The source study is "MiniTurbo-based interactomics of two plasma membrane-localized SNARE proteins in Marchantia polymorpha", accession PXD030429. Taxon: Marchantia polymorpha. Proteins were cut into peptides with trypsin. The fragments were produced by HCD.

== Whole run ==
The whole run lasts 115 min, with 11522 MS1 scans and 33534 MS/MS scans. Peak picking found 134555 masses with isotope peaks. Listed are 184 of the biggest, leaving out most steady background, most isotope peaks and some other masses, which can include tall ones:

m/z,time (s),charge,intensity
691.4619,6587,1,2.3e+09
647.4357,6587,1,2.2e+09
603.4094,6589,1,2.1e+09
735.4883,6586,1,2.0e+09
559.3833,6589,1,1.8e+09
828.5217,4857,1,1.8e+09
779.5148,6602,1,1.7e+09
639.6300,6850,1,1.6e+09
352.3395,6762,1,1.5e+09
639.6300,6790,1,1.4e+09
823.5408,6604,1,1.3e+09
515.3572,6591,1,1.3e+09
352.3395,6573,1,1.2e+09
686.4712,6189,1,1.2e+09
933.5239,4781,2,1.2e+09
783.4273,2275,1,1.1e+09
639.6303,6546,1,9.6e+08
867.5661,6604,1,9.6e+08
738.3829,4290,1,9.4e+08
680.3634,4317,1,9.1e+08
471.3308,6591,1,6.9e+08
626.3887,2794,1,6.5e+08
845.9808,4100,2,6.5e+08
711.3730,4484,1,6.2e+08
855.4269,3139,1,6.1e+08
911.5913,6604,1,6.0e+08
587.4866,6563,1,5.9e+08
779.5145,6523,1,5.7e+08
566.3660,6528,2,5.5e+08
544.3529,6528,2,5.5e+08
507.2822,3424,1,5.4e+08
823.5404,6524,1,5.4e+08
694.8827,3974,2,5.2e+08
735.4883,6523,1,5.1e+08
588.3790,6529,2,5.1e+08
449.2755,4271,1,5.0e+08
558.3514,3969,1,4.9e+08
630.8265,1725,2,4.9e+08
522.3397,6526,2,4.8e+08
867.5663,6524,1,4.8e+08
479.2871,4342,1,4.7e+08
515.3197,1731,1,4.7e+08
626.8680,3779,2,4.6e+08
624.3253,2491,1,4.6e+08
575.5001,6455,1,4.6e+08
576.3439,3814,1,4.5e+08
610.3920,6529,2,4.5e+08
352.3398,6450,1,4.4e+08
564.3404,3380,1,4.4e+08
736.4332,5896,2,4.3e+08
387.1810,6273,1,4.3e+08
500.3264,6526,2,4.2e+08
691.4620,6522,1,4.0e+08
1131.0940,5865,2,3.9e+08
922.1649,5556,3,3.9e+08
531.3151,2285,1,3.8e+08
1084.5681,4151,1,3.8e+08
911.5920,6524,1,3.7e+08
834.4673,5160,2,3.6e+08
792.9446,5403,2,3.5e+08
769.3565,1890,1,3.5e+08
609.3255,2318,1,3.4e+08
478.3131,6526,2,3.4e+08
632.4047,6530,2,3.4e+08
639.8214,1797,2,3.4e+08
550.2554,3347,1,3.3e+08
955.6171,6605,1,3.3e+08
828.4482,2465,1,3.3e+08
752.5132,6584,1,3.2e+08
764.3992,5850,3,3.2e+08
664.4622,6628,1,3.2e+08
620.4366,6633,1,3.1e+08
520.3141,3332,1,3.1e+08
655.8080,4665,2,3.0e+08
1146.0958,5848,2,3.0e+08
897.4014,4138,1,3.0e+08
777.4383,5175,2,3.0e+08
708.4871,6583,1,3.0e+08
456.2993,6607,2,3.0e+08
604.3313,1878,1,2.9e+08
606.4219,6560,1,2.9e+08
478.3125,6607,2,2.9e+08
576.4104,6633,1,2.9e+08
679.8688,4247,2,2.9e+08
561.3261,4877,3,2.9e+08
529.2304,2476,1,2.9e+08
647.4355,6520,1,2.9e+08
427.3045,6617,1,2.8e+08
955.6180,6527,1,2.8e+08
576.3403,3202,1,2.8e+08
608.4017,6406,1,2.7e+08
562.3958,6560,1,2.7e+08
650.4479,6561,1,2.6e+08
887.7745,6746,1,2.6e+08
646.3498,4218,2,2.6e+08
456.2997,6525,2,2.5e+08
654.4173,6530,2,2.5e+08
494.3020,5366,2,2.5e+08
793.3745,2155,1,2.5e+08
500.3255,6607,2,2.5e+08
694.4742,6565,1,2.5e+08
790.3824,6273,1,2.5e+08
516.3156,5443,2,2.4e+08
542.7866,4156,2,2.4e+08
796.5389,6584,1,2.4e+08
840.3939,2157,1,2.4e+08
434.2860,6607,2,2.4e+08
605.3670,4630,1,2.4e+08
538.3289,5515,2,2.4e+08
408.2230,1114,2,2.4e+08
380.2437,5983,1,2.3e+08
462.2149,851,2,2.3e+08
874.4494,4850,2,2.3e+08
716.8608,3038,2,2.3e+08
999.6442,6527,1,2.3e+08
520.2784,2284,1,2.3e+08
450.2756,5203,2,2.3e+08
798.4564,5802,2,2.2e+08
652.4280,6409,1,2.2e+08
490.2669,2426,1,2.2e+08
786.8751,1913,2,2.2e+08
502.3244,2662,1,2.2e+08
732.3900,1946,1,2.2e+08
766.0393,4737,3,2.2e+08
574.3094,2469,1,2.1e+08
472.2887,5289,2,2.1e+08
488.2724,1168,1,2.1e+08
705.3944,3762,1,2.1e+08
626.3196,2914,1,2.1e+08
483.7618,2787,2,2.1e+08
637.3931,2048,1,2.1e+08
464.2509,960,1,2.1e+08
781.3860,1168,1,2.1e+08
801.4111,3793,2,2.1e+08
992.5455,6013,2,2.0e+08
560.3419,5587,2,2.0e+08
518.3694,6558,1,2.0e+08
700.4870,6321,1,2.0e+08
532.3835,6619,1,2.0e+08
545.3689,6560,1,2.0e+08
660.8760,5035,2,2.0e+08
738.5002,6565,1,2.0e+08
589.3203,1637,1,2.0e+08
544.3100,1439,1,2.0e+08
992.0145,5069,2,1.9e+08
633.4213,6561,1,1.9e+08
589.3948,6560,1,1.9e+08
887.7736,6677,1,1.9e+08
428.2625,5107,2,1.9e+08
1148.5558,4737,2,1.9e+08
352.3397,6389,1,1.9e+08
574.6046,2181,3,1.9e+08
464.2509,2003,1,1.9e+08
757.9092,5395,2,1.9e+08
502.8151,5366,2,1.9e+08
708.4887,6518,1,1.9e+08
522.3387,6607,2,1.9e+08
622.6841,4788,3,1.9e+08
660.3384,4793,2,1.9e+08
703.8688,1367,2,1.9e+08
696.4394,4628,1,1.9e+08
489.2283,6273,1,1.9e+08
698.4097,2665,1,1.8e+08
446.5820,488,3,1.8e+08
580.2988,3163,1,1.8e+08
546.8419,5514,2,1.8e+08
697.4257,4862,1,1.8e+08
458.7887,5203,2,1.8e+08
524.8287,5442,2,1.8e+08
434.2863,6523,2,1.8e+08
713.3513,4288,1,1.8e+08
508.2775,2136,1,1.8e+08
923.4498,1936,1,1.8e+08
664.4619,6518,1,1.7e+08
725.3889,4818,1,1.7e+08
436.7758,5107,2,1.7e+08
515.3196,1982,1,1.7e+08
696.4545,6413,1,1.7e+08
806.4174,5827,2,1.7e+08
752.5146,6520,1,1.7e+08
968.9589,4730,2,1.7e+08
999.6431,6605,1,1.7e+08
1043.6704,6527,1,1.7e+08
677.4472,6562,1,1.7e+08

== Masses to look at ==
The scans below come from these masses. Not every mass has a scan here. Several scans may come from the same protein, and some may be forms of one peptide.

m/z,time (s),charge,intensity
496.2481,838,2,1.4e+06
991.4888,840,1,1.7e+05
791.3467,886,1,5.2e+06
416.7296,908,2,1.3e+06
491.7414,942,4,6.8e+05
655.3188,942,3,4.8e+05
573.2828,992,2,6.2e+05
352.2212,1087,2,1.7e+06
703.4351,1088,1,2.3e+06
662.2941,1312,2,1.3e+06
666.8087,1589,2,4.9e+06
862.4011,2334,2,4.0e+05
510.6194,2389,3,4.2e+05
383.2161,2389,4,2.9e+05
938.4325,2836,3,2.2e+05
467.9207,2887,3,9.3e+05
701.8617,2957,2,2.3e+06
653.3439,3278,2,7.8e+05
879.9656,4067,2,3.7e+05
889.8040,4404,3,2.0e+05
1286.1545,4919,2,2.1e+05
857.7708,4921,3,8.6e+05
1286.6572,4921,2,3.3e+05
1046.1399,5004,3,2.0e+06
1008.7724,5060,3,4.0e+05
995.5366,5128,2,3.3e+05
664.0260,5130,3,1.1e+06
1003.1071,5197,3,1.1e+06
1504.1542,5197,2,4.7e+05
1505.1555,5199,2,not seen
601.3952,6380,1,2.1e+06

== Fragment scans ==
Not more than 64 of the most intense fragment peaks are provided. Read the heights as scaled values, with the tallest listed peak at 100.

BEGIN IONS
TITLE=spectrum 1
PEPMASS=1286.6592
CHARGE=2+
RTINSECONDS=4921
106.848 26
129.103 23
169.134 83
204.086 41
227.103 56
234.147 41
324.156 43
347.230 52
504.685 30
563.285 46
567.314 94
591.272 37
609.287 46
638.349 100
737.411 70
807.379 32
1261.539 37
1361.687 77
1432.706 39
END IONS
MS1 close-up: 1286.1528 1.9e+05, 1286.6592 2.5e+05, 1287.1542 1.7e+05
Fragment assignments:
- 129.103: y1-H2O
- 227.103: internal-PE
- 234.147: y2
- 324.156: internal-PEP
- 347.230: y3
- 567.314: y5
- 591.272: b6-H2O
- 609.287: b6
- 638.349: y6
- 737.411: y7
- 1361.687: y13
Plausible peptides: {"EGPEPVSTLQTAGPNNEIVAGYLSK isolated at M+1": 0.90}
From: dynamin GTPase (AXG93_1838s1110, A0A176WGT2)

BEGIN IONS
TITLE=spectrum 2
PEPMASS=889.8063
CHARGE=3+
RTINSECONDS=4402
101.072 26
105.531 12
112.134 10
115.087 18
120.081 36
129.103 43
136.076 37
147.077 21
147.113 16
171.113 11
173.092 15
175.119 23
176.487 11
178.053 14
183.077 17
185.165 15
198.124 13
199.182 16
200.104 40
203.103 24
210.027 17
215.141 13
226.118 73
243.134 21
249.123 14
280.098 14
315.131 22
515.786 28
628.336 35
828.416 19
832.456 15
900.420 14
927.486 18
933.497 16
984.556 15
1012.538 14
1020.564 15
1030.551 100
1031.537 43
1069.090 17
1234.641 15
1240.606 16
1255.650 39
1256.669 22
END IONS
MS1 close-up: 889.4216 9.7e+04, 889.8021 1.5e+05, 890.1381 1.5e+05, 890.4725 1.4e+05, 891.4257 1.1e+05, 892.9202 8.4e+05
Fragment assignments:
- 101.072: imm Q
- 129.103: y1-H2O
- 147.113: y1
- 183.077: b2-NH3
- 200.104: b2
- 315.131: b3
- 515.786: y11++
- 628.336: y13++
- 832.456: y9
- 927.486: b9
- 933.497: y10
- 1012.538: y11-H2O
- 1030.551: y11
- 1069.090: y22++
- 1234.641: y25++
- 1255.650: y13
Plausible peptides: {"AQDSEVALLNKATAPQPTNSSGGGILK": 0.90}
From: dynamin GTPase (AXG93_1838s1110, A0A176WGT2)

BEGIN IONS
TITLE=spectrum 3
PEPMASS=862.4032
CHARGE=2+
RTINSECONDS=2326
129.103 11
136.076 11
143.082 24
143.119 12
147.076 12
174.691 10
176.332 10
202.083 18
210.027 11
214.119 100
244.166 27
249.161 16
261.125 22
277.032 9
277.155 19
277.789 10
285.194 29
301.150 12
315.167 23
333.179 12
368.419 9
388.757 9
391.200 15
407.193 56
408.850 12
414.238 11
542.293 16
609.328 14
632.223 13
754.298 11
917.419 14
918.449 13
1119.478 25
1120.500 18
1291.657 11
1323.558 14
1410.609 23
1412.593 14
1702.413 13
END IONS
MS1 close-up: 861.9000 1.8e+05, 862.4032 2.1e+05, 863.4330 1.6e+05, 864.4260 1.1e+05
Fragment assignments:
- 129.103: y1-H2O
- 143.082: b2
- 202.083: internal-SN
- 214.119: b3
- 244.166: y2
- 315.167: internal-AVSG
- 391.200: internal-VSGF
- 407.193: y9-NH3++
- 542.293: y6
- 917.419: y10
- 1119.478: y12
- 1323.558: y14
- 1410.609: y15
Plausible peptides: {"AAAVSGFSDSSSNGPGSPK isolated at M+1": 0.90}
From: dynamin GTPase (AXG93_1838s1110, A0A176WGT2)

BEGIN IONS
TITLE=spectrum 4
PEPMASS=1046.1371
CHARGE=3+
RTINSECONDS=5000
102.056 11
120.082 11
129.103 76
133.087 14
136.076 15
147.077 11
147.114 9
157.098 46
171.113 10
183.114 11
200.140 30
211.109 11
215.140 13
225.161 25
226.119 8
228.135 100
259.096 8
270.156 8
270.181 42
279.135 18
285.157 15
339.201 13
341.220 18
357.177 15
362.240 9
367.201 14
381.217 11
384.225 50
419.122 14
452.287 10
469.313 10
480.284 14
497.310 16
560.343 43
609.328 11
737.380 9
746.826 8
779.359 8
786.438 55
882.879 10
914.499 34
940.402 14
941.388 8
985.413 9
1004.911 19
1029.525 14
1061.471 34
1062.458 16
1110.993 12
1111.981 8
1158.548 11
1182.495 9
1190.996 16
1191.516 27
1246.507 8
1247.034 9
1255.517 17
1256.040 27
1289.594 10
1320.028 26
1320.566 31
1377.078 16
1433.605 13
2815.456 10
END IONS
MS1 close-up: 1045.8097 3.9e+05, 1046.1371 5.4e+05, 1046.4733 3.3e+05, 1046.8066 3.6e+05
Fragment assignments:
- 102.056: imm E
- 129.103: a2
- 147.114: y1
- 157.098: b2
- 200.140: internal-IN-CO
- 226.119: internal-GAP
- 228.135: internal-IN
- 270.181: b3
- 341.220: internal-INL
- 357.177: internal-NLE
- 362.240: y3
- 367.201: b4-NH3
- 384.225: b4
- 419.122: internal-EEC[Carbamidomethyl]
- 469.313: a5
- 480.284: b5-NH3
- 497.310: b5
- 560.343: y5
- 609.328: b6-NH3
- 737.380: b7-H2O
- 786.438: y7
- 882.879: y17++
- 914.499: y9
- 940.402: y18++
- 1004.911: y19++
- 1029.525: y10
- 1061.471: y20++
- 1110.993: y21++
- 1158.548: y11
- 1182.495: y22-NH3++
- 1190.996: y22++
- 1246.507: y23-H2O++
- 1247.034: y23-NH3++
- 1255.517: y23++
- 1289.594: y12
- 1320.028: y24++
- 1433.605: y26++
Plausible peptides: {"GVINLEEC[Carbamidomethyl]VIEDASDSDMEDGAPEPTSKK isolated at M+1": 0.99}
From: dynamin GTPase (AXG93_1838s1110, A0A176WGT2)

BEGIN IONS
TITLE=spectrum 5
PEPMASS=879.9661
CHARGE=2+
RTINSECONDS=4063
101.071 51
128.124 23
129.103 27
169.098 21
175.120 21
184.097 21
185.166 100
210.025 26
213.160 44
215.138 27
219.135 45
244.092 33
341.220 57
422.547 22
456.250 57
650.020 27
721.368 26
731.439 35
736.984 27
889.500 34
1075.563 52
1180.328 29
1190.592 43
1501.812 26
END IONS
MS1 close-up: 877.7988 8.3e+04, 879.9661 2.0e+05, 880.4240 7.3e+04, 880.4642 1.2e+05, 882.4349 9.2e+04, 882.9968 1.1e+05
Fragment assignments:
- 101.071: imm Q
- 185.166: a2
- 213.160: b2
- 219.135: y2
- 244.092: internal-QD
- 341.220: b3
- 456.250: b4
- 721.368: b14++
- 731.439: y7
- 889.500: y9
- 1075.563: y11
- 1190.592: y12
Plausible peptides: {"LVQDLDGEGTRTVGVIS": 0.99}
From: dynamin GTPase (AXG93_1838s1110, A0A176WGT2)

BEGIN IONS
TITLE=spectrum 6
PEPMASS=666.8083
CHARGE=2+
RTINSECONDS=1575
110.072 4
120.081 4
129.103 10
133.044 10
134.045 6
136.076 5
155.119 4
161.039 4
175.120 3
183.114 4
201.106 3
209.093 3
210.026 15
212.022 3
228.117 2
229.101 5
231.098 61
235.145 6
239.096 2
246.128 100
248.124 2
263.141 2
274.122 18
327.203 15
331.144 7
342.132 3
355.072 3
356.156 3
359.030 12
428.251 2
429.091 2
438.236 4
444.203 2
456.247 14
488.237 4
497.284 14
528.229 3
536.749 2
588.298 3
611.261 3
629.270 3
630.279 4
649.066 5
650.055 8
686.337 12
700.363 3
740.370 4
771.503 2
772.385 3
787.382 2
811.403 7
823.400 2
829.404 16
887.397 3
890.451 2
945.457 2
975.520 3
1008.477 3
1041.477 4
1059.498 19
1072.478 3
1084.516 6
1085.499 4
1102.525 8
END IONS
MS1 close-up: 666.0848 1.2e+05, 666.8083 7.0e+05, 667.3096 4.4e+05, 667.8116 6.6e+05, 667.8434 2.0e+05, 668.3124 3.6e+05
Fragment assignments:
- 133.044: a1
- 134.045: y1
- 231.098: y2
- 246.128: a2
- 274.122: b2
- 327.203: internal-PTK
- 331.144: b3
- 342.132: y3-H2O
- 428.251: internal-TPTK
- 456.247: internal-PTKE
- 488.237: y4
- 528.229: b6-H2O
- 629.270: b7-H2O
- 686.337: y6
- 787.382: y7
- 945.457: y9
- 1059.498: y11
- 1084.516: b11-H2O
- 1085.499: b11-NH3
- 1102.525: b11
Plausible peptides: {"C[Carbamidomethyl]IGGGTTPTKEPD": 0.99}
From: dynamin GTPase (AXG93_1838s1110, A0A176WGT2)

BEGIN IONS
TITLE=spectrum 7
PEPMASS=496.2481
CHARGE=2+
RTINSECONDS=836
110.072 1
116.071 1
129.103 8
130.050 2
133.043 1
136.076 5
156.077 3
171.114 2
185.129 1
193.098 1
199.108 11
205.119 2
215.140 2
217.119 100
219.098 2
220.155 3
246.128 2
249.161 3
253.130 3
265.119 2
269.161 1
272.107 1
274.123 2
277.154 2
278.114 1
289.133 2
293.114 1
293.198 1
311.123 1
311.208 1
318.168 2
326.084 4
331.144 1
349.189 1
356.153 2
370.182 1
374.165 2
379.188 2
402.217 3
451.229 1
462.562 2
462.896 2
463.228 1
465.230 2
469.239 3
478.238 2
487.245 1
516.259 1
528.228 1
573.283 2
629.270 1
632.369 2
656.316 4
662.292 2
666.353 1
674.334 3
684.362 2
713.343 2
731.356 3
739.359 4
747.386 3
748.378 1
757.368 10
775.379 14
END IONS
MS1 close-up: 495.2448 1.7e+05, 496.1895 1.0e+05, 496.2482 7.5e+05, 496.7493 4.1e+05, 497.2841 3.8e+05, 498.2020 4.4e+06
Fragment assignments:
- 133.043: imm C(cam)
- 171.114: internal-IG
- 199.108: y2-H2O
- 217.119: y2
- 246.128: internal-C[Carbamidomethyl]I-CO
- 272.107: b2-NH3
- 274.123: internal-C[Carbamidomethyl]I
- 289.133: b2
- 318.168: y3
- 331.144: internal-C[Carbamidomethyl]IG
- 379.188: b8-H2O++
- 402.217: b3
- 487.245: parent-H2O++
- 516.259: b5
- 573.283: b6
- 656.316: b7-H2O
- 674.334: b7
- 747.386: a8
- 757.368: b8-H2O
- 775.379: b8
Plausible peptides: {"KC[Carbamidomethyl]IGGGTTPT": 0.99}
From: dynamin GTPase (AXG93_1838s1110, A0A176WGT2)

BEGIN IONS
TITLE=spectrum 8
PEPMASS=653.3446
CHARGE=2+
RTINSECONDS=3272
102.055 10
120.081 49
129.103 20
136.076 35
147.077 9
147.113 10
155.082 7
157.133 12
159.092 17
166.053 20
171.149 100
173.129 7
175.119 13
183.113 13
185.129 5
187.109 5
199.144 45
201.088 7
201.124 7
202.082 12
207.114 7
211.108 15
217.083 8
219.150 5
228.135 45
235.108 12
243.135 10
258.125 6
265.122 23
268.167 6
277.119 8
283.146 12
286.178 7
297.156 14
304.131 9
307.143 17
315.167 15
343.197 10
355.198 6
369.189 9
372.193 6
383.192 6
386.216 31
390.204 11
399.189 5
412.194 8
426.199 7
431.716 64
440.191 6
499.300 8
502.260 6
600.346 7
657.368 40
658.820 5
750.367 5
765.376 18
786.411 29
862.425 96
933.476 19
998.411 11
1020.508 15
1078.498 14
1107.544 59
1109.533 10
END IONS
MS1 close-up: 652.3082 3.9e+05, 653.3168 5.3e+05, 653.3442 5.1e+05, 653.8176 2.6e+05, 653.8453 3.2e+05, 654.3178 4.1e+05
Fragment assignments:
- 102.055: imm E
- 120.081: imm F
- 171.149: a2
- 175.119: y1
- 199.144: b2
- 268.167: b3-H2O
- 286.178: b3
- 355.198: b4-H2O
- 369.189: y3-NH3
- 386.216: y3
- 499.300: y4
- 600.346: y5
- 657.368: y6
- 786.411: y7
- 933.476: y8
- 1020.508: y9
- 1107.544: y10
Plausible peptides: {"VVSSFEGTLPNR": 0.99}
From: dynamin GTPase (AXG93_1838s1110, A0A176WGT2)
Probable second peptide in the scan: LNSEPPNMTFR (2+), giving b2 228.135, b3 315.167, y6 765.376, y7 862.425, y9 1078.498

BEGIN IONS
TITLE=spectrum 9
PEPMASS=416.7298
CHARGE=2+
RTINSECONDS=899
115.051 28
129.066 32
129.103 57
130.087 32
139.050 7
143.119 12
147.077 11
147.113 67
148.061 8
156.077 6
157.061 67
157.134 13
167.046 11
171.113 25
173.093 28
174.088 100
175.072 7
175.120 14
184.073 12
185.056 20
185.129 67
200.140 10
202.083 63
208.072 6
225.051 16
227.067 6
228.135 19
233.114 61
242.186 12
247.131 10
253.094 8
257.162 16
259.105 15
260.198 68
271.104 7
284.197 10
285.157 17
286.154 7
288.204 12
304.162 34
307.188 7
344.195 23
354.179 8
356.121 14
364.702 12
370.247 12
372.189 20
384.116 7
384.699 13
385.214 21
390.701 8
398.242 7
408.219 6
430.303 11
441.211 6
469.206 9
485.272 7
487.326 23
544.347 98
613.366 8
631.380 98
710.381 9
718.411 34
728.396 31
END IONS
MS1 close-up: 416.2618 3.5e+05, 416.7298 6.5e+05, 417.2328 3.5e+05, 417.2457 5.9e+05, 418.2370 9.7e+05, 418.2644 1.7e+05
Fragment assignments:
- 115.051: internal-GG
- 129.103: y1-H2O
- 130.087: y1-NH3
- 143.119: internal-GI-CO
- 147.077: internal-SS-CO
- 147.113: y1
- 157.061: internal-SS-H2O
- 171.113: internal-GI
- 174.088: a2
- 175.072: internal-SS
- 184.073: b2-H2O
- 185.056: b2-NH3
- 202.083: b2
- 228.135: internal-GGI
- 242.186: y2-H2O
- 259.105: internal-SGGG
- 260.198: y2
- 271.104: b3-H2O
- 284.197: internal-GIL
- 285.157: internal-GGGI
- 307.188: y7-H2O++
- 408.219: parent-NH3++
- 430.303: y4
- 487.326: y5
- 544.347: y6
- 613.366: y7-H2O
- 631.380: y7
- 718.411: y8
Plausible peptides: {"NSSGGGILK": 0.99}
From: dynamin GTPase (AXG93_1838s1110, A0A176WGT2)

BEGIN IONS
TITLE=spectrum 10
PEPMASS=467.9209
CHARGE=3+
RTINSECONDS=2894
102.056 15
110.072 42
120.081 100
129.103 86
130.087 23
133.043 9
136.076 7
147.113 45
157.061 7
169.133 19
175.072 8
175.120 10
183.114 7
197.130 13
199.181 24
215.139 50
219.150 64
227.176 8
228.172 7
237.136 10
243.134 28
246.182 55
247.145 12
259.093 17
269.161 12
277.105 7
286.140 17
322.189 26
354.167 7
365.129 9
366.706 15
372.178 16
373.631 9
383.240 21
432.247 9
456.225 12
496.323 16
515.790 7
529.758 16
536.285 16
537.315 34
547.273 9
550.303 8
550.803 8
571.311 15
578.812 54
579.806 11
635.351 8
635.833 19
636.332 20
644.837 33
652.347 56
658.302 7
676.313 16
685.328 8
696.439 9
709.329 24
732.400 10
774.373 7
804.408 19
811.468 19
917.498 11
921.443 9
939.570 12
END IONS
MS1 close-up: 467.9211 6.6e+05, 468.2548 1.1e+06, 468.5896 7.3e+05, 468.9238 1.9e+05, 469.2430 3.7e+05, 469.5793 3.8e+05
Fragment assignments:
- 102.056: imm E
- 129.103: y1-H2O
- 130.087: y1-NH3
- 147.113: y1
- 215.139: a2
- 228.172: y2-H2O
- 243.134: b2
- 246.182: y2
- 286.140: internal-GEV
- 354.167: b3-H2O
- 372.178: b3
- 432.247: y4
- 515.790: y9++
- 547.273: y5
- 571.311: y10-H2O++
- 635.833: y11-H2O++
- 636.332: y11-NH3++
- 644.837: y11++
- 658.302: y6-H2O
- 676.313: y6
- 804.408: y7
- 917.498: y8
Plausible peptides: {"IEELLKEDGEVK": 0.99}
From: dynamin GTPase (AXG93_1838s1110, A0A176WGT2)

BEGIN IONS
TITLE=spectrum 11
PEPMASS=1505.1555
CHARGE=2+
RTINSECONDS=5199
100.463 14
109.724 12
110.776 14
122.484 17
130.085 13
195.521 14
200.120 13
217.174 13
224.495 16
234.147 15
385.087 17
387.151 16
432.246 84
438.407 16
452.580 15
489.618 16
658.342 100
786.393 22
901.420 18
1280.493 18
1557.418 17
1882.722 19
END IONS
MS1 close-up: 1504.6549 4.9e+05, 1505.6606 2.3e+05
Fragment assignments:
- 130.085: y1-NH3
- 234.147: y2
- 432.246: y4
- 658.342: y6
- 786.393: y8
- 901.420: y9
Plausible peptides: {"GVINLEEC[Carbamidomethyl]VIEDASDSDMEDGAPEPTSK isolated at M+2": 0.50, "GVIN[Deamidated]LEEC[Carbamidomethyl]VIEDASDSDMEDGAPEPTSK isolated at M+1": 0.10, "something unlisted": 0.40}
From: dynamin GTPase (AXG93_1838s1110, A0A176WGT2), if the peptide is right

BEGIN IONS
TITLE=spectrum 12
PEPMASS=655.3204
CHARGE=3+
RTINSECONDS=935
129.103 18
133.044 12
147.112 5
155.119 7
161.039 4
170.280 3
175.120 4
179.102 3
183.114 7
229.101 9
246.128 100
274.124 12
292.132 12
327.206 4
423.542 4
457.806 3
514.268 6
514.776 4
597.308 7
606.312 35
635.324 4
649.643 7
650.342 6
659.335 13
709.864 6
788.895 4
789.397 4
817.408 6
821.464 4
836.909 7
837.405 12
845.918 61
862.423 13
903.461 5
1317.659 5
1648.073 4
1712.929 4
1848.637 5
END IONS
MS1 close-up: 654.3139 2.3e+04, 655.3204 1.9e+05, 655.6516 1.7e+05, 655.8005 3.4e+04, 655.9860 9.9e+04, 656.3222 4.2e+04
Compared with scan 6, the neutral mass is about 631.34 Da heavier. The peaks in common include scan 6's b2. Moved by the same mass: scan 6's y2 to 862.423 (y8 here), y6 to 1317.659 (y12 here).
Fragment assignments:
- 129.103: y1-H2O
- 133.044: a1
- 147.112: y1
- 246.128: a2
- 274.124: b2
- 649.643: parent-NH3+++
- 650.342: y6
- 659.335: y12++
- 709.864: y13++
- 788.895: y15++
- 789.397: y15++ isotope
- 817.408: y16++
- 836.909: y17-H2O++
- 837.405: y17-NH3++
- 845.918: y17++
- 862.423: y8
- 1317.659: y12
Plausible peptides: {"C[Carbamidomethyl]IGGGTTPTKEPDNSSSKK": 0.90}
From: dynamin GTPase (AXG93_1838s1110, A0A176WGT2)

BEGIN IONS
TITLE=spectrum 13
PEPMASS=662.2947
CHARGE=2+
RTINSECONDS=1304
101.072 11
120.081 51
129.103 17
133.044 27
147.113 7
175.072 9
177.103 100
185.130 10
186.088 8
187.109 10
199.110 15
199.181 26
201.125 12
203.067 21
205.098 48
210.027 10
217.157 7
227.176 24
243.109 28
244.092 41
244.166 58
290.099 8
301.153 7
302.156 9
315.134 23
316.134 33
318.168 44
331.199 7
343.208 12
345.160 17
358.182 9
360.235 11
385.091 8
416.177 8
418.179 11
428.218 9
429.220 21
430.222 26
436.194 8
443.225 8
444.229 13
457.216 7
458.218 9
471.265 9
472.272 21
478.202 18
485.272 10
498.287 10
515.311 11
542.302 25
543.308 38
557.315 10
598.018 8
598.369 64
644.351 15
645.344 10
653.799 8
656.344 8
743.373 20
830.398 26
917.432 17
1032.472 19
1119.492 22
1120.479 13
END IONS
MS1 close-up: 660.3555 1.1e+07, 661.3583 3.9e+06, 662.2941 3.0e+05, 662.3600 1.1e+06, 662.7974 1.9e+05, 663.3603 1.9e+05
Fragment assignments:
- 120.081: imm F
- 129.103: y1-H2O
- 147.113: y1
- 177.103: a2
- 205.098: b2
- 244.166: y2
- 290.099: internal-SDS
- 331.199: y3
- 485.272: y5
- 542.302: y6
- 656.344: y7
- 743.373: y8
- 830.398: y9
- 917.432: y10
- 1032.472: y11
- 1119.492: y12
Plausible peptides: {"GFSDSSSNGPGSPK": 0.99}
From: dynamin GTPase (AXG93_1838s1110, A0A176WGT2)

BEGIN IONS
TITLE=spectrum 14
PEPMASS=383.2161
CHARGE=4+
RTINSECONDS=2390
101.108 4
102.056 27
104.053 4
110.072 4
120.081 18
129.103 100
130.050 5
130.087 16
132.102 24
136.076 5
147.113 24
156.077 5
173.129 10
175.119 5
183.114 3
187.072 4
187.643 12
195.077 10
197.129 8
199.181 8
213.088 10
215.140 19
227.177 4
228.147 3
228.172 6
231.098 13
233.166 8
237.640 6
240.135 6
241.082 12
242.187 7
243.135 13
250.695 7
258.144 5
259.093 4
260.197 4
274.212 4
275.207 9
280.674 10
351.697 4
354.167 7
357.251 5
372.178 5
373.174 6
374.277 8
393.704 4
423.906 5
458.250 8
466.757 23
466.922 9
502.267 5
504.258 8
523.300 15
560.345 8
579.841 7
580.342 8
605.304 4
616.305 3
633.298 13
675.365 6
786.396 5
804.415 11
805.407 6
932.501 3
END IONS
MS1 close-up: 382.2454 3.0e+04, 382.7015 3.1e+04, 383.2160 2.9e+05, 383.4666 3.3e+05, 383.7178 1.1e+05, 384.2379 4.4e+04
Against scan 10, the neutral mass is about 128.09 Da heavier. Shared peaks include that scan's b2, b3 and y1. Moved by the same mass: that scan's y2 to 374.277 (y3 here), y4 to 560.345 (y5 here), y5 to 675.365 (y6 here), y6 to 804.415 (y7 here), y7 to 932.501 (y8 here).
Fragment assignments:
- 101.108: imm K
- 102.056: imm E
- 129.103: y1-H2O
- 130.087: y1-NH3
- 147.113: y1
- 187.643: y3++
- 215.140: a2
- 243.135: b2
- 275.207: y2
- 280.674: y5++
- 354.167: b3-H2O
- 357.251: y3-NH3
- 372.178: b3
- 373.174: internal-KED
- 374.277: y3
- 393.704: y7-H2O++
- 458.250: y8-NH3++
- 466.757: y8++
- 523.300: y9++
- 560.345: y5
- 579.841: y10++
- 580.342: b5-H2O
- 675.365: y6
- 786.396: y7-H2O
- 804.415: y7
- 932.501: y8
Plausible peptides: {"IEELLKEDGEVKK": 0.99}
From: dynamin GTPase (AXG93_1838s1110, A0A176WGT2)

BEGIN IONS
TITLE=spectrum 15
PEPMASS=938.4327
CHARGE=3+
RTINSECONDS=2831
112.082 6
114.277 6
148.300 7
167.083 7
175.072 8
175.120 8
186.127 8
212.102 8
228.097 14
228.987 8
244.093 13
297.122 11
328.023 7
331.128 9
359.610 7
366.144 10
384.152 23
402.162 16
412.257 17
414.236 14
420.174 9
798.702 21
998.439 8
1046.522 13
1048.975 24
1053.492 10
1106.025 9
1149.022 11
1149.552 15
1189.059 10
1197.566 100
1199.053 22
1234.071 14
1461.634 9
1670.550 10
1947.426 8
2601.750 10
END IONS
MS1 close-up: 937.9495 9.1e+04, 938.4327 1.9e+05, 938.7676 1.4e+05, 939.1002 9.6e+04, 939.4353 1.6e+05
Fragment assignments:
- 175.072: b2
- 175.120: y1
- 244.093: b3-H2O
- 331.128: b4-H2O
- 402.162: b5-H2O
- 420.174: b5
- 998.439: y18++
- 1046.522: y9
- 1048.975: y19++
- 1149.022: y21++
- 1189.059: y22-NH3++
- 1197.566: y22++
Plausible peptides: {"SSSSAPSLTESNSSSRSDGPVEPTYQR": 0.90}
From: dynamin GTPase (AXG93_1838s1110, A0A176WGT2)

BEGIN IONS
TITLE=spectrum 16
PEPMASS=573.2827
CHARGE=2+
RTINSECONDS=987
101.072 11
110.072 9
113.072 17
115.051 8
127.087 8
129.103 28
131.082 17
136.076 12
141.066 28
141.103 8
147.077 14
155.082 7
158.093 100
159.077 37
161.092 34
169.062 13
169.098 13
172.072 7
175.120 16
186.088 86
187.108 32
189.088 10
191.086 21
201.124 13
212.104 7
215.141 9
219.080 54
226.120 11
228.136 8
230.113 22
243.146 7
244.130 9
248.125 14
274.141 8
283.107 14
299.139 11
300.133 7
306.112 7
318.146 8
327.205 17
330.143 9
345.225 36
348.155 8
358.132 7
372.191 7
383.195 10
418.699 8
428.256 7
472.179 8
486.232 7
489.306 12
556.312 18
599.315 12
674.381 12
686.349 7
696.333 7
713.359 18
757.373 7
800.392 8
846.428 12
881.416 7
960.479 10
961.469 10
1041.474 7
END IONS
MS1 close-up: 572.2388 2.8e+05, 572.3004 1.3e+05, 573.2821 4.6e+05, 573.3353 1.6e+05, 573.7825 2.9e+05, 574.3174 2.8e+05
Fragment assignments:
- 158.093: a2
- 161.092: y2
- 169.062: b2-NH3
- 186.088: b2
- 230.113: y3-H2O
- 248.125: y3
- 283.107: b3-NH3
- 300.133: b3
- 472.179: b5
- 489.306: y5
- 674.381: y7
- 846.428: y9
- 881.416: b9-NH3
- 960.479: y10
Plausible peptides: {"NANGDANKISAA": 0.99}
From: dynamin GTPase (AXG93_1838s1110, A0A176WGT2)

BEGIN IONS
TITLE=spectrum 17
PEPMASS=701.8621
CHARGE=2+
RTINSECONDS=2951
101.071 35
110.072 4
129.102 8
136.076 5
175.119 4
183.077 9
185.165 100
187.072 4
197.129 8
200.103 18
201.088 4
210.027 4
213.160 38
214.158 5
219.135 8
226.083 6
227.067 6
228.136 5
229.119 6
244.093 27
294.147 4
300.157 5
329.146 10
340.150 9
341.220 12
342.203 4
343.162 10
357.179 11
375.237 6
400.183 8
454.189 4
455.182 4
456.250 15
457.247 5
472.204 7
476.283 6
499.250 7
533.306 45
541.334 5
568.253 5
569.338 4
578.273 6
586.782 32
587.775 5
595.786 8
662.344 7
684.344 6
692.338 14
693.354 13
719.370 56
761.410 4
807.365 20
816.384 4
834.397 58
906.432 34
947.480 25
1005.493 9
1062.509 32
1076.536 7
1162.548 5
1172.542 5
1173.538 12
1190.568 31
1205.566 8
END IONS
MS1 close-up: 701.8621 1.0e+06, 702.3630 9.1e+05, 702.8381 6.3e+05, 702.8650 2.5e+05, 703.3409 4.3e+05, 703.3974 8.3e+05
Against scan 5, this peptide measures about 356.21 Da lighter. Recurring here: scan 5's b2, b3 and b4. Shifted by that mass: scan 5's y7 to 375.237 (y3 here), y11 to 719.370 (y7 here), y12 to 834.397 (y8 here).
Fragment assignments:
- 101.071: imm Q
- 185.165: a2
- 187.072: internal-GE
- 213.160: b2
- 219.135: y2
- 228.136: internal-VQ
- 229.119: internal-DL
- 244.093: internal-QD
- 341.220: b3
- 343.162: internal-VQD
- 357.179: internal-QDL
- 375.237: y3
- 456.250: b4
- 472.204: internal-QDLD
- 476.283: y4
- 533.306: y5
- 586.782: y11-H2O++
- 595.786: y11++
- 662.344: y6
- 693.354: parent-NH3++
- 719.370: y7
- 816.384: y8-H2O
- 834.397: y8
- 947.480: y9
- 1062.509: y10
- 1173.538: y11-NH3
- 1190.568: y11
Plausible peptides: {"LVQDLDGEGTRTV": 0.99}
From: dynamin GTPase (AXG93_1838s1110, A0A176WGT2)

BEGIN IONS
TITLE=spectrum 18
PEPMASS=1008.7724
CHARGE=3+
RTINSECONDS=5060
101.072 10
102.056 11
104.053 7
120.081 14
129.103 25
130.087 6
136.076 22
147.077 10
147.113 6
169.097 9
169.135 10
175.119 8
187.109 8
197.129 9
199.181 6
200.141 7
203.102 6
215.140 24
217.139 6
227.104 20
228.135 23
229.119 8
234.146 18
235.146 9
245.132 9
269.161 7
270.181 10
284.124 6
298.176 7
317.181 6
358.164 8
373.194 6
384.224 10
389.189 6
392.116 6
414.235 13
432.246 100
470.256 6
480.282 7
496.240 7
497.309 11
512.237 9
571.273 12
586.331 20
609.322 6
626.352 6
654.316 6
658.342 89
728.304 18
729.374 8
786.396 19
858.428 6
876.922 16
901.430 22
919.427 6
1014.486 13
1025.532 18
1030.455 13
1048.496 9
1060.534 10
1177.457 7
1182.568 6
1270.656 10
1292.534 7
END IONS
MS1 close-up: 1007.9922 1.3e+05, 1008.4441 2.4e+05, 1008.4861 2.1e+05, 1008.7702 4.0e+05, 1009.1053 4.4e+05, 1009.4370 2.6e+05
Fragment assignments:
- 102.056: imm E
- 104.053: imm M
- 129.103: a2
- 130.087: y1-NH3
- 147.113: y1
- 169.097: internal-AP
- 200.141: internal-IN-CO
- 227.104: internal-PE
- 228.135: internal-IN
- 234.146: y2
- 270.181: b3
- 317.181: y3-H2O
- 384.224: b4
- 414.235: y4-H2O
- 432.246: y4
- 480.282: b5-NH3
- 497.309: b5
- 512.237: internal-PEPTS
- 609.322: b6-NH3
- 626.352: b6
- 658.342: y6
- 729.374: y7
- 786.396: y8
- 901.430: y9
- 1014.486: b9
- 1292.534: y12
Plausible peptides: {"GVINLEEC[Carbamidomethyl]VIEDASDSDM[Oxidation]EDGAPEPTSK isolated at M+1": 0.99}
From: dynamin GTPase (AXG93_1838s1110, A0A176WGT2)

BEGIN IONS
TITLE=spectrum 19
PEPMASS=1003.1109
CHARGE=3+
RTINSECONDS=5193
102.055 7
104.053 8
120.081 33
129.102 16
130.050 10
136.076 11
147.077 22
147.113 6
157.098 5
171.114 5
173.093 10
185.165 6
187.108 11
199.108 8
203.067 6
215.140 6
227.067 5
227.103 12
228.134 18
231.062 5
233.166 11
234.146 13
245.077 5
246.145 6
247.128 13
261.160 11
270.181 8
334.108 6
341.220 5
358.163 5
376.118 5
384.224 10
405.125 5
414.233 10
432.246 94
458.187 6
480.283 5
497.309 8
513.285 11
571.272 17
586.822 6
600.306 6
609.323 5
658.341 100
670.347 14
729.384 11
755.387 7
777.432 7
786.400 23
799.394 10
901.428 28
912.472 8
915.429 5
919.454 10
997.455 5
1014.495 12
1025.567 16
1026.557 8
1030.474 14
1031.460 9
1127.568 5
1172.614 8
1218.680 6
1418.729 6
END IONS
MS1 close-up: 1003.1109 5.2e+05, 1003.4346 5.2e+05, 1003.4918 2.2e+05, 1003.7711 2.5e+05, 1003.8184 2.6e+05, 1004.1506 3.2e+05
Fragment assignments:
- 102.055: imm E
- 104.053: imm M
- 129.102: a2
- 147.113: y1
- 157.098: b2
- 171.114: internal-PT-CO
- 199.108: internal-PT
- 203.067: internal-SD
- 227.067: internal-ED-H2O
- 227.103: internal-PE
- 228.134: internal-IN
- 234.146: y2
- 245.077: internal-ED
- 270.181: b3
- 334.108: internal-SDM
- 341.220: internal-INL
- 358.163: internal-IED
- 376.118: internal-DME
- 384.224: b4
- 405.125: internal-SDSD
- 414.233: y4-H2O
- 432.246: y4
- 480.283: b5-NH3
- 497.309: b5
- 609.323: b6-NH3
- 658.341: y6
- 729.384: y7
- 755.387: b7
- 786.400: y8
- 901.428: y9
- 915.429: b8
- 1014.495: b9
- 1030.474: y10
- 1127.568: b10
Plausible peptides: {"GVINLEEC[Carbamidomethyl]VIEDASDSDMEDGAPEPTSK": 0.99}
From: dynamin GTPase (AXG93_1838s1110, A0A176WGT2)

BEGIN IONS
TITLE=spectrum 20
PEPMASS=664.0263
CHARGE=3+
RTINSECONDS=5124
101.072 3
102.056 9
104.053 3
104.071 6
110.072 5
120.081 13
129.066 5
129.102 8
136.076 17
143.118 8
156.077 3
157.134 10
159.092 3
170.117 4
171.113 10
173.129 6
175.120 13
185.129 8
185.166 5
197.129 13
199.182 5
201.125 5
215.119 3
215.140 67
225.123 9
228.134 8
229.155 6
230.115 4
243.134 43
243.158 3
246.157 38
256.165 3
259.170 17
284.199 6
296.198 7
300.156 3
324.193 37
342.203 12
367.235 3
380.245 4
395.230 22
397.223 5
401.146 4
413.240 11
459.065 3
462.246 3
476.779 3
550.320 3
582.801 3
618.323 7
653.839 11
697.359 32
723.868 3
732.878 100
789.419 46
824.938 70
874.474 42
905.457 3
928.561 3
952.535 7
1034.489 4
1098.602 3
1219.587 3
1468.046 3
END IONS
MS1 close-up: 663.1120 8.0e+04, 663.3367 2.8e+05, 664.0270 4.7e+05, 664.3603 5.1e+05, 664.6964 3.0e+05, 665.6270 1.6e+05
Fragment assignments:
- 102.056: a1
- 136.076: imm Y
- 143.118: internal-VA-CO
- 157.134: internal-AI-CO
- 171.113: internal-VA
- 175.120: y1
- 185.129: internal-AI
- 215.140: a2
- 225.123: b2-H2O
- 230.115: internal-ASA
- 243.134: b2
- 246.157: y2
- 256.165: internal-AIA
- 284.199: internal-IVA
- 300.156: internal-VEA
- 324.193: b3-H2O
- 342.203: b3
- 395.230: b4-H2O
- 397.223: y6++
- 413.240: b4
- 582.801: y9++
- 618.323: y10++
- 653.839: y11++
- 697.359: y12++
- 723.868: y13-H2O++
- 732.878: y13++
- 789.419: y14++
- 824.938: y15++
- 874.474: y16++
- 905.457: y7-NH3
- 1034.489: y8-NH3
Plausible peptides: {"EIVAIASAALEEYRVEAR": 0.99}
From: dynamin GTPase (AXG93_1838s1110, A0A176WGT2)

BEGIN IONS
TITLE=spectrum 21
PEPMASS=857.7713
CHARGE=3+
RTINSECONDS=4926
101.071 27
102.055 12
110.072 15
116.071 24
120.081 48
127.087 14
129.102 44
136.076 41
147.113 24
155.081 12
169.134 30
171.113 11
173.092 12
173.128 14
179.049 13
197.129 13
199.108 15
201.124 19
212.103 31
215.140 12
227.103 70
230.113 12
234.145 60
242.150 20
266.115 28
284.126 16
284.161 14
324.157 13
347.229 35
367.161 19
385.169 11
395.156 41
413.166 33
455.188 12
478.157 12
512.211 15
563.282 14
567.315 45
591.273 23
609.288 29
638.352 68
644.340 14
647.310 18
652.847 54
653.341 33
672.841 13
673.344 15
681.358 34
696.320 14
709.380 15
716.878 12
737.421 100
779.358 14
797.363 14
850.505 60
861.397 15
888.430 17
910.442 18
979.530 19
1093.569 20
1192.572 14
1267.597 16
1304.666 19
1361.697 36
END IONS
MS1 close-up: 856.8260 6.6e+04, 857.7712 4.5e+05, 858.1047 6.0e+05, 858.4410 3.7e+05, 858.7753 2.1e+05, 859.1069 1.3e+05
Fragment assignments:
- 101.071: imm Q
- 102.055: a1
- 127.087: internal-GP-CO
- 129.102: y1-H2O
- 136.076: imm Y
- 147.113: y1
- 155.081: internal-GP
- 169.134: internal-PV-CO
- 171.113: internal-VA
- 173.092: internal-TA
- 173.128: internal-LS-CO
- 197.129: internal-PV
- 199.108: internal-PE-CO
- 201.124: internal-LS
- 212.103: internal-PN
- 215.140: internal-TL
- 227.103: internal-PE
- 230.113: internal-QT
- 234.145: y2
- 242.150: internal-LQ
- 266.115: b3-H2O
- 284.126: b3
- 284.161: y5++
- 324.157: internal-PEP
- 347.229: y3
- 385.169: a4
- 395.156: b4-H2O
- 413.166: b4
- 455.188: internal-PNNE
- 567.315: y5
- 591.273: b6-H2O
- 609.288: b6
- 638.352: y6
- 644.340: y12-NH3++
- 652.847: y12++
- 672.841: y13-NH3++
- 673.344: y13-NH3++ isotope
- 681.358: y13++
- 696.320: b7
- 716.878: y14++
- 737.421: y7
- 779.358: b8-H2O
- 797.363: b8
- 850.505: y8
- 910.442: b9
- 1192.572: b12-H2O
- 1267.597: b13
- 1304.666: y12
- 1361.697: y13
Plausible peptides: {"EGPEPVSTLQTAGPNNEIVAGYLSK": 0.99}
From: dynamin GTPase (AXG93_1838s1110, A0A176WGT2)

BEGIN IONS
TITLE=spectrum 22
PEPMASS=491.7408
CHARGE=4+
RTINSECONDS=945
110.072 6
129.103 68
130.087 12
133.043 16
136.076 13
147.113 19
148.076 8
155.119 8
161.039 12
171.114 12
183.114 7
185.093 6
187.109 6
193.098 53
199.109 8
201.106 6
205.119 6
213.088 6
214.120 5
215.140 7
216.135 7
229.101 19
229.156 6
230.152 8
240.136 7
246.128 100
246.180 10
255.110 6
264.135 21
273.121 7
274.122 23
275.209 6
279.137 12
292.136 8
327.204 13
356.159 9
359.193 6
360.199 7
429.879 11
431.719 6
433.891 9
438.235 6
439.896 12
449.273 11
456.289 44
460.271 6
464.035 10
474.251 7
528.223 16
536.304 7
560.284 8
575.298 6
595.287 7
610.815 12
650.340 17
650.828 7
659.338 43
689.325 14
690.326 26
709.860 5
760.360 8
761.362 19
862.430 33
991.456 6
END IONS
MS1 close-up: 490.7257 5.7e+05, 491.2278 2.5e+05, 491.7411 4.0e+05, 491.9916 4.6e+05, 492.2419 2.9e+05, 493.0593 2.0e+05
Same neutral mass as scan 12, in a different charge state and at about the same time. The peaks in common include that scan's b2, y1, y6, y8, y12++ and y13++.
Fragment assignments:
- 129.103: y1-H2O
- 130.087: y1-NH3
- 133.043: a1
- 147.113: y1
- 171.114: internal-IG
- 185.093: internal-PD-CO
- 199.109: internal-TP
- 213.088: internal-PD
- 216.135: y4-H2O++
- 230.152: internal-TK
- 246.128: a2
- 273.121: internal-GGGT
- 274.122: b2
- 275.209: y2
- 327.204: internal-PTK
- 359.193: internal-TKE
- 431.719: y8++
- 439.896: y12+++
- 449.273: y4
- 528.223: b6-H2O
- 536.304: y5
- 560.284: y10++
- 610.815: y11++
- 650.340: y6
- 650.828: y12-NH3++
- 659.338: y12++
- 709.860: y13++
- 862.430: y8
Plausible peptides: {"C[Carbamidomethyl]IGGGTTPTKEPDNSSSKK": 0.99}
From: dynamin GTPase (AXG93_1838s1110, A0A176WGT2)

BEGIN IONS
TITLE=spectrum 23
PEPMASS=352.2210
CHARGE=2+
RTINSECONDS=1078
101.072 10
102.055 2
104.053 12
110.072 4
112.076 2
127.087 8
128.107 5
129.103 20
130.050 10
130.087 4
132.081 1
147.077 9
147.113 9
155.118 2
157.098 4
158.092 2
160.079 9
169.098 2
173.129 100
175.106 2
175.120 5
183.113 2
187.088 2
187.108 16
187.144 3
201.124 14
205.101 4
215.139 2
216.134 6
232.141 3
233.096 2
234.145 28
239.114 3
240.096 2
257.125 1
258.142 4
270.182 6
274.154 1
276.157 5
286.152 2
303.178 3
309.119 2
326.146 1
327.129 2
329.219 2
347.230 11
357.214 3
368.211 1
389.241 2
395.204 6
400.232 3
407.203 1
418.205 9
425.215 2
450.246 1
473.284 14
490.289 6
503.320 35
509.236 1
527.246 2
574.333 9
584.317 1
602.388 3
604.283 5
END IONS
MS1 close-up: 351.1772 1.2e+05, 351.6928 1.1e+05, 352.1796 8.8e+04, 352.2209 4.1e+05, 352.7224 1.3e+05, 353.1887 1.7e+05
Fragment assignments:
- 129.103: y1-H2O
- 130.087: y1-NH3
- 147.113: y1
- 157.098: internal-VG
- 173.129: a2
- 183.113: b2-H2O
- 201.124: b2
- 215.139: y4-NH3++
- 216.134: y2-H2O
- 234.145: y2
- 258.142: b3
- 270.182: internal-GVI
- 329.219: y3-H2O
- 347.230: y3
- 357.214: b4
- 503.320: y5
- 602.388: y6
Plausible peptides: {"TVGVISK": 0.99}
From: dynamin GTPase (AXG93_1838s1110, A0A176WGT2)

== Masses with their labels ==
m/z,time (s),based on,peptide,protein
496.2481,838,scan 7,KC[Carbamidomethyl]IGGGTTPT,dynamin GTPase (A0A176WGT2)
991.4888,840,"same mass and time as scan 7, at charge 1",KC[Carbamidomethyl]IGGGTTPT,dynamin GTPase (A0A176WGT2)
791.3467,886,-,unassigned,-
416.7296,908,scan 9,NSSGGGILK,dynamin GTPase (A0A176WGT2)
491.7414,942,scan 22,C[Carbamidomethyl]IGGGTTPTKEPDNSSSKK,dynamin GTPase (A0A176WGT2)
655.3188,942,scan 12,C[Carbamidomethyl]IGGGTTPTKEPDNSSSKK,dynamin GTPase (A0A176WGT2)
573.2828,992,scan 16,NANGDANKISAA,dynamin GTPase (A0A176WGT2)
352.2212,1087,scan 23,TVGVISK,dynamin GTPase (A0A176WGT2)
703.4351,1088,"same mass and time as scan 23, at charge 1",TVGVISK,dynamin GTPase (A0A176WGT2)
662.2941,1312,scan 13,GFSDSSSNGPGSPK,dynamin GTPase (A0A176WGT2)
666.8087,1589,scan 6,C[Carbamidomethyl]IGGGTTPTKEPD,dynamin GTPase (A0A176WGT2)
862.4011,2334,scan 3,AAAVSGFSDSSSNGPGSPK isolated at M+1,dynamin GTPase (A0A176WGT2)
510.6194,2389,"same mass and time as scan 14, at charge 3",IEELLKEDGEVKK,dynamin GTPase (A0A176WGT2)
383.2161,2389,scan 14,IEELLKEDGEVKK,dynamin GTPase (A0A176WGT2)
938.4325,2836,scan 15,SSSSAPSLTESNSSSRSDGPVEPTYQR,dynamin GTPase (A0A176WGT2)
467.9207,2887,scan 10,IEELLKEDGEVK,dynamin GTPase (A0A176WGT2)
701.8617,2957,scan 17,LVQDLDGEGTRTV,dynamin GTPase (A0A176WGT2)
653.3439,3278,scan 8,VVSSFEGTLPNR,dynamin GTPase (A0A176WGT2)
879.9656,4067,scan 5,LVQDLDGEGTRTVGVIS,dynamin GTPase (A0A176WGT2)
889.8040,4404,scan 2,AQDSEVALLNKATAPQPTNSSGGGILK,dynamin GTPase (A0A176WGT2)
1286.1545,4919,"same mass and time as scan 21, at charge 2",EGPEPVSTLQTAGPNNEIVAGYLSK,dynamin GTPase (A0A176WGT2)
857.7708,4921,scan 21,EGPEPVSTLQTAGPNNEIVAGYLSK,dynamin GTPase (A0A176WGT2)
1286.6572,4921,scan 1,EGPEPVSTLQTAGPNNEIVAGYLSK isolated at M+1,dynamin GTPase (A0A176WGT2)
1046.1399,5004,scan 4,GVINLEEC[Carbamidomethyl]VIEDASDSDMEDGAPEPTSKK isolated at M+1,dynamin GTPase (A0A176WGT2)
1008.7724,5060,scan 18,GVINLEEC[Carbamidomethyl]VIEDASDSDM[Oxidation]EDGAPEPTSK isolated at M+1,dynamin GTPase (A0A176WGT2)
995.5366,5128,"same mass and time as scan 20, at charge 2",EIVAIASAALEEYRVEAR,dynamin GTPase (A0A176WGT2)
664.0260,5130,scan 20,EIVAIASAALEEYRVEAR,dynamin GTPase (A0A176WGT2)
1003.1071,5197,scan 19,GVINLEEC[Carbamidomethyl]VIEDASDSDMEDGAPEPTSK,dynamin GTPase (A0A176WGT2)
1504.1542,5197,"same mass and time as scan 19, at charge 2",GVINLEEC[Carbamidomethyl]VIEDASDSDMEDGAPEPTSK,dynamin GTPase (A0A176WGT2)
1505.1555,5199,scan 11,GVINLEEC[Carbamidomethyl]VIEDASDSDMEDGAPEPTSK isolated at M+2 (only a guess),"dynamin GTPase (A0A176WGT2), if the peptide is right"
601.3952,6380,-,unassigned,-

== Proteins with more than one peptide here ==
- Scans 1, 2, 3, 4, 5, 6, 7, 8, 9, 10, 12, 13, 14, 15, 16, 17, 18, 19, 20, 21, 22 and 23: 19 peptides of dynamin GTPase (AXG93_1838s1110, A0A176WGT2). These scans cover residues 189-206, 365-376, 461-478, 522-548, 560-584, 619-647, 654-665, 706-725, 731-757, 820-832 and 858-876 of its 955 residues. Scan 11 may belong here too.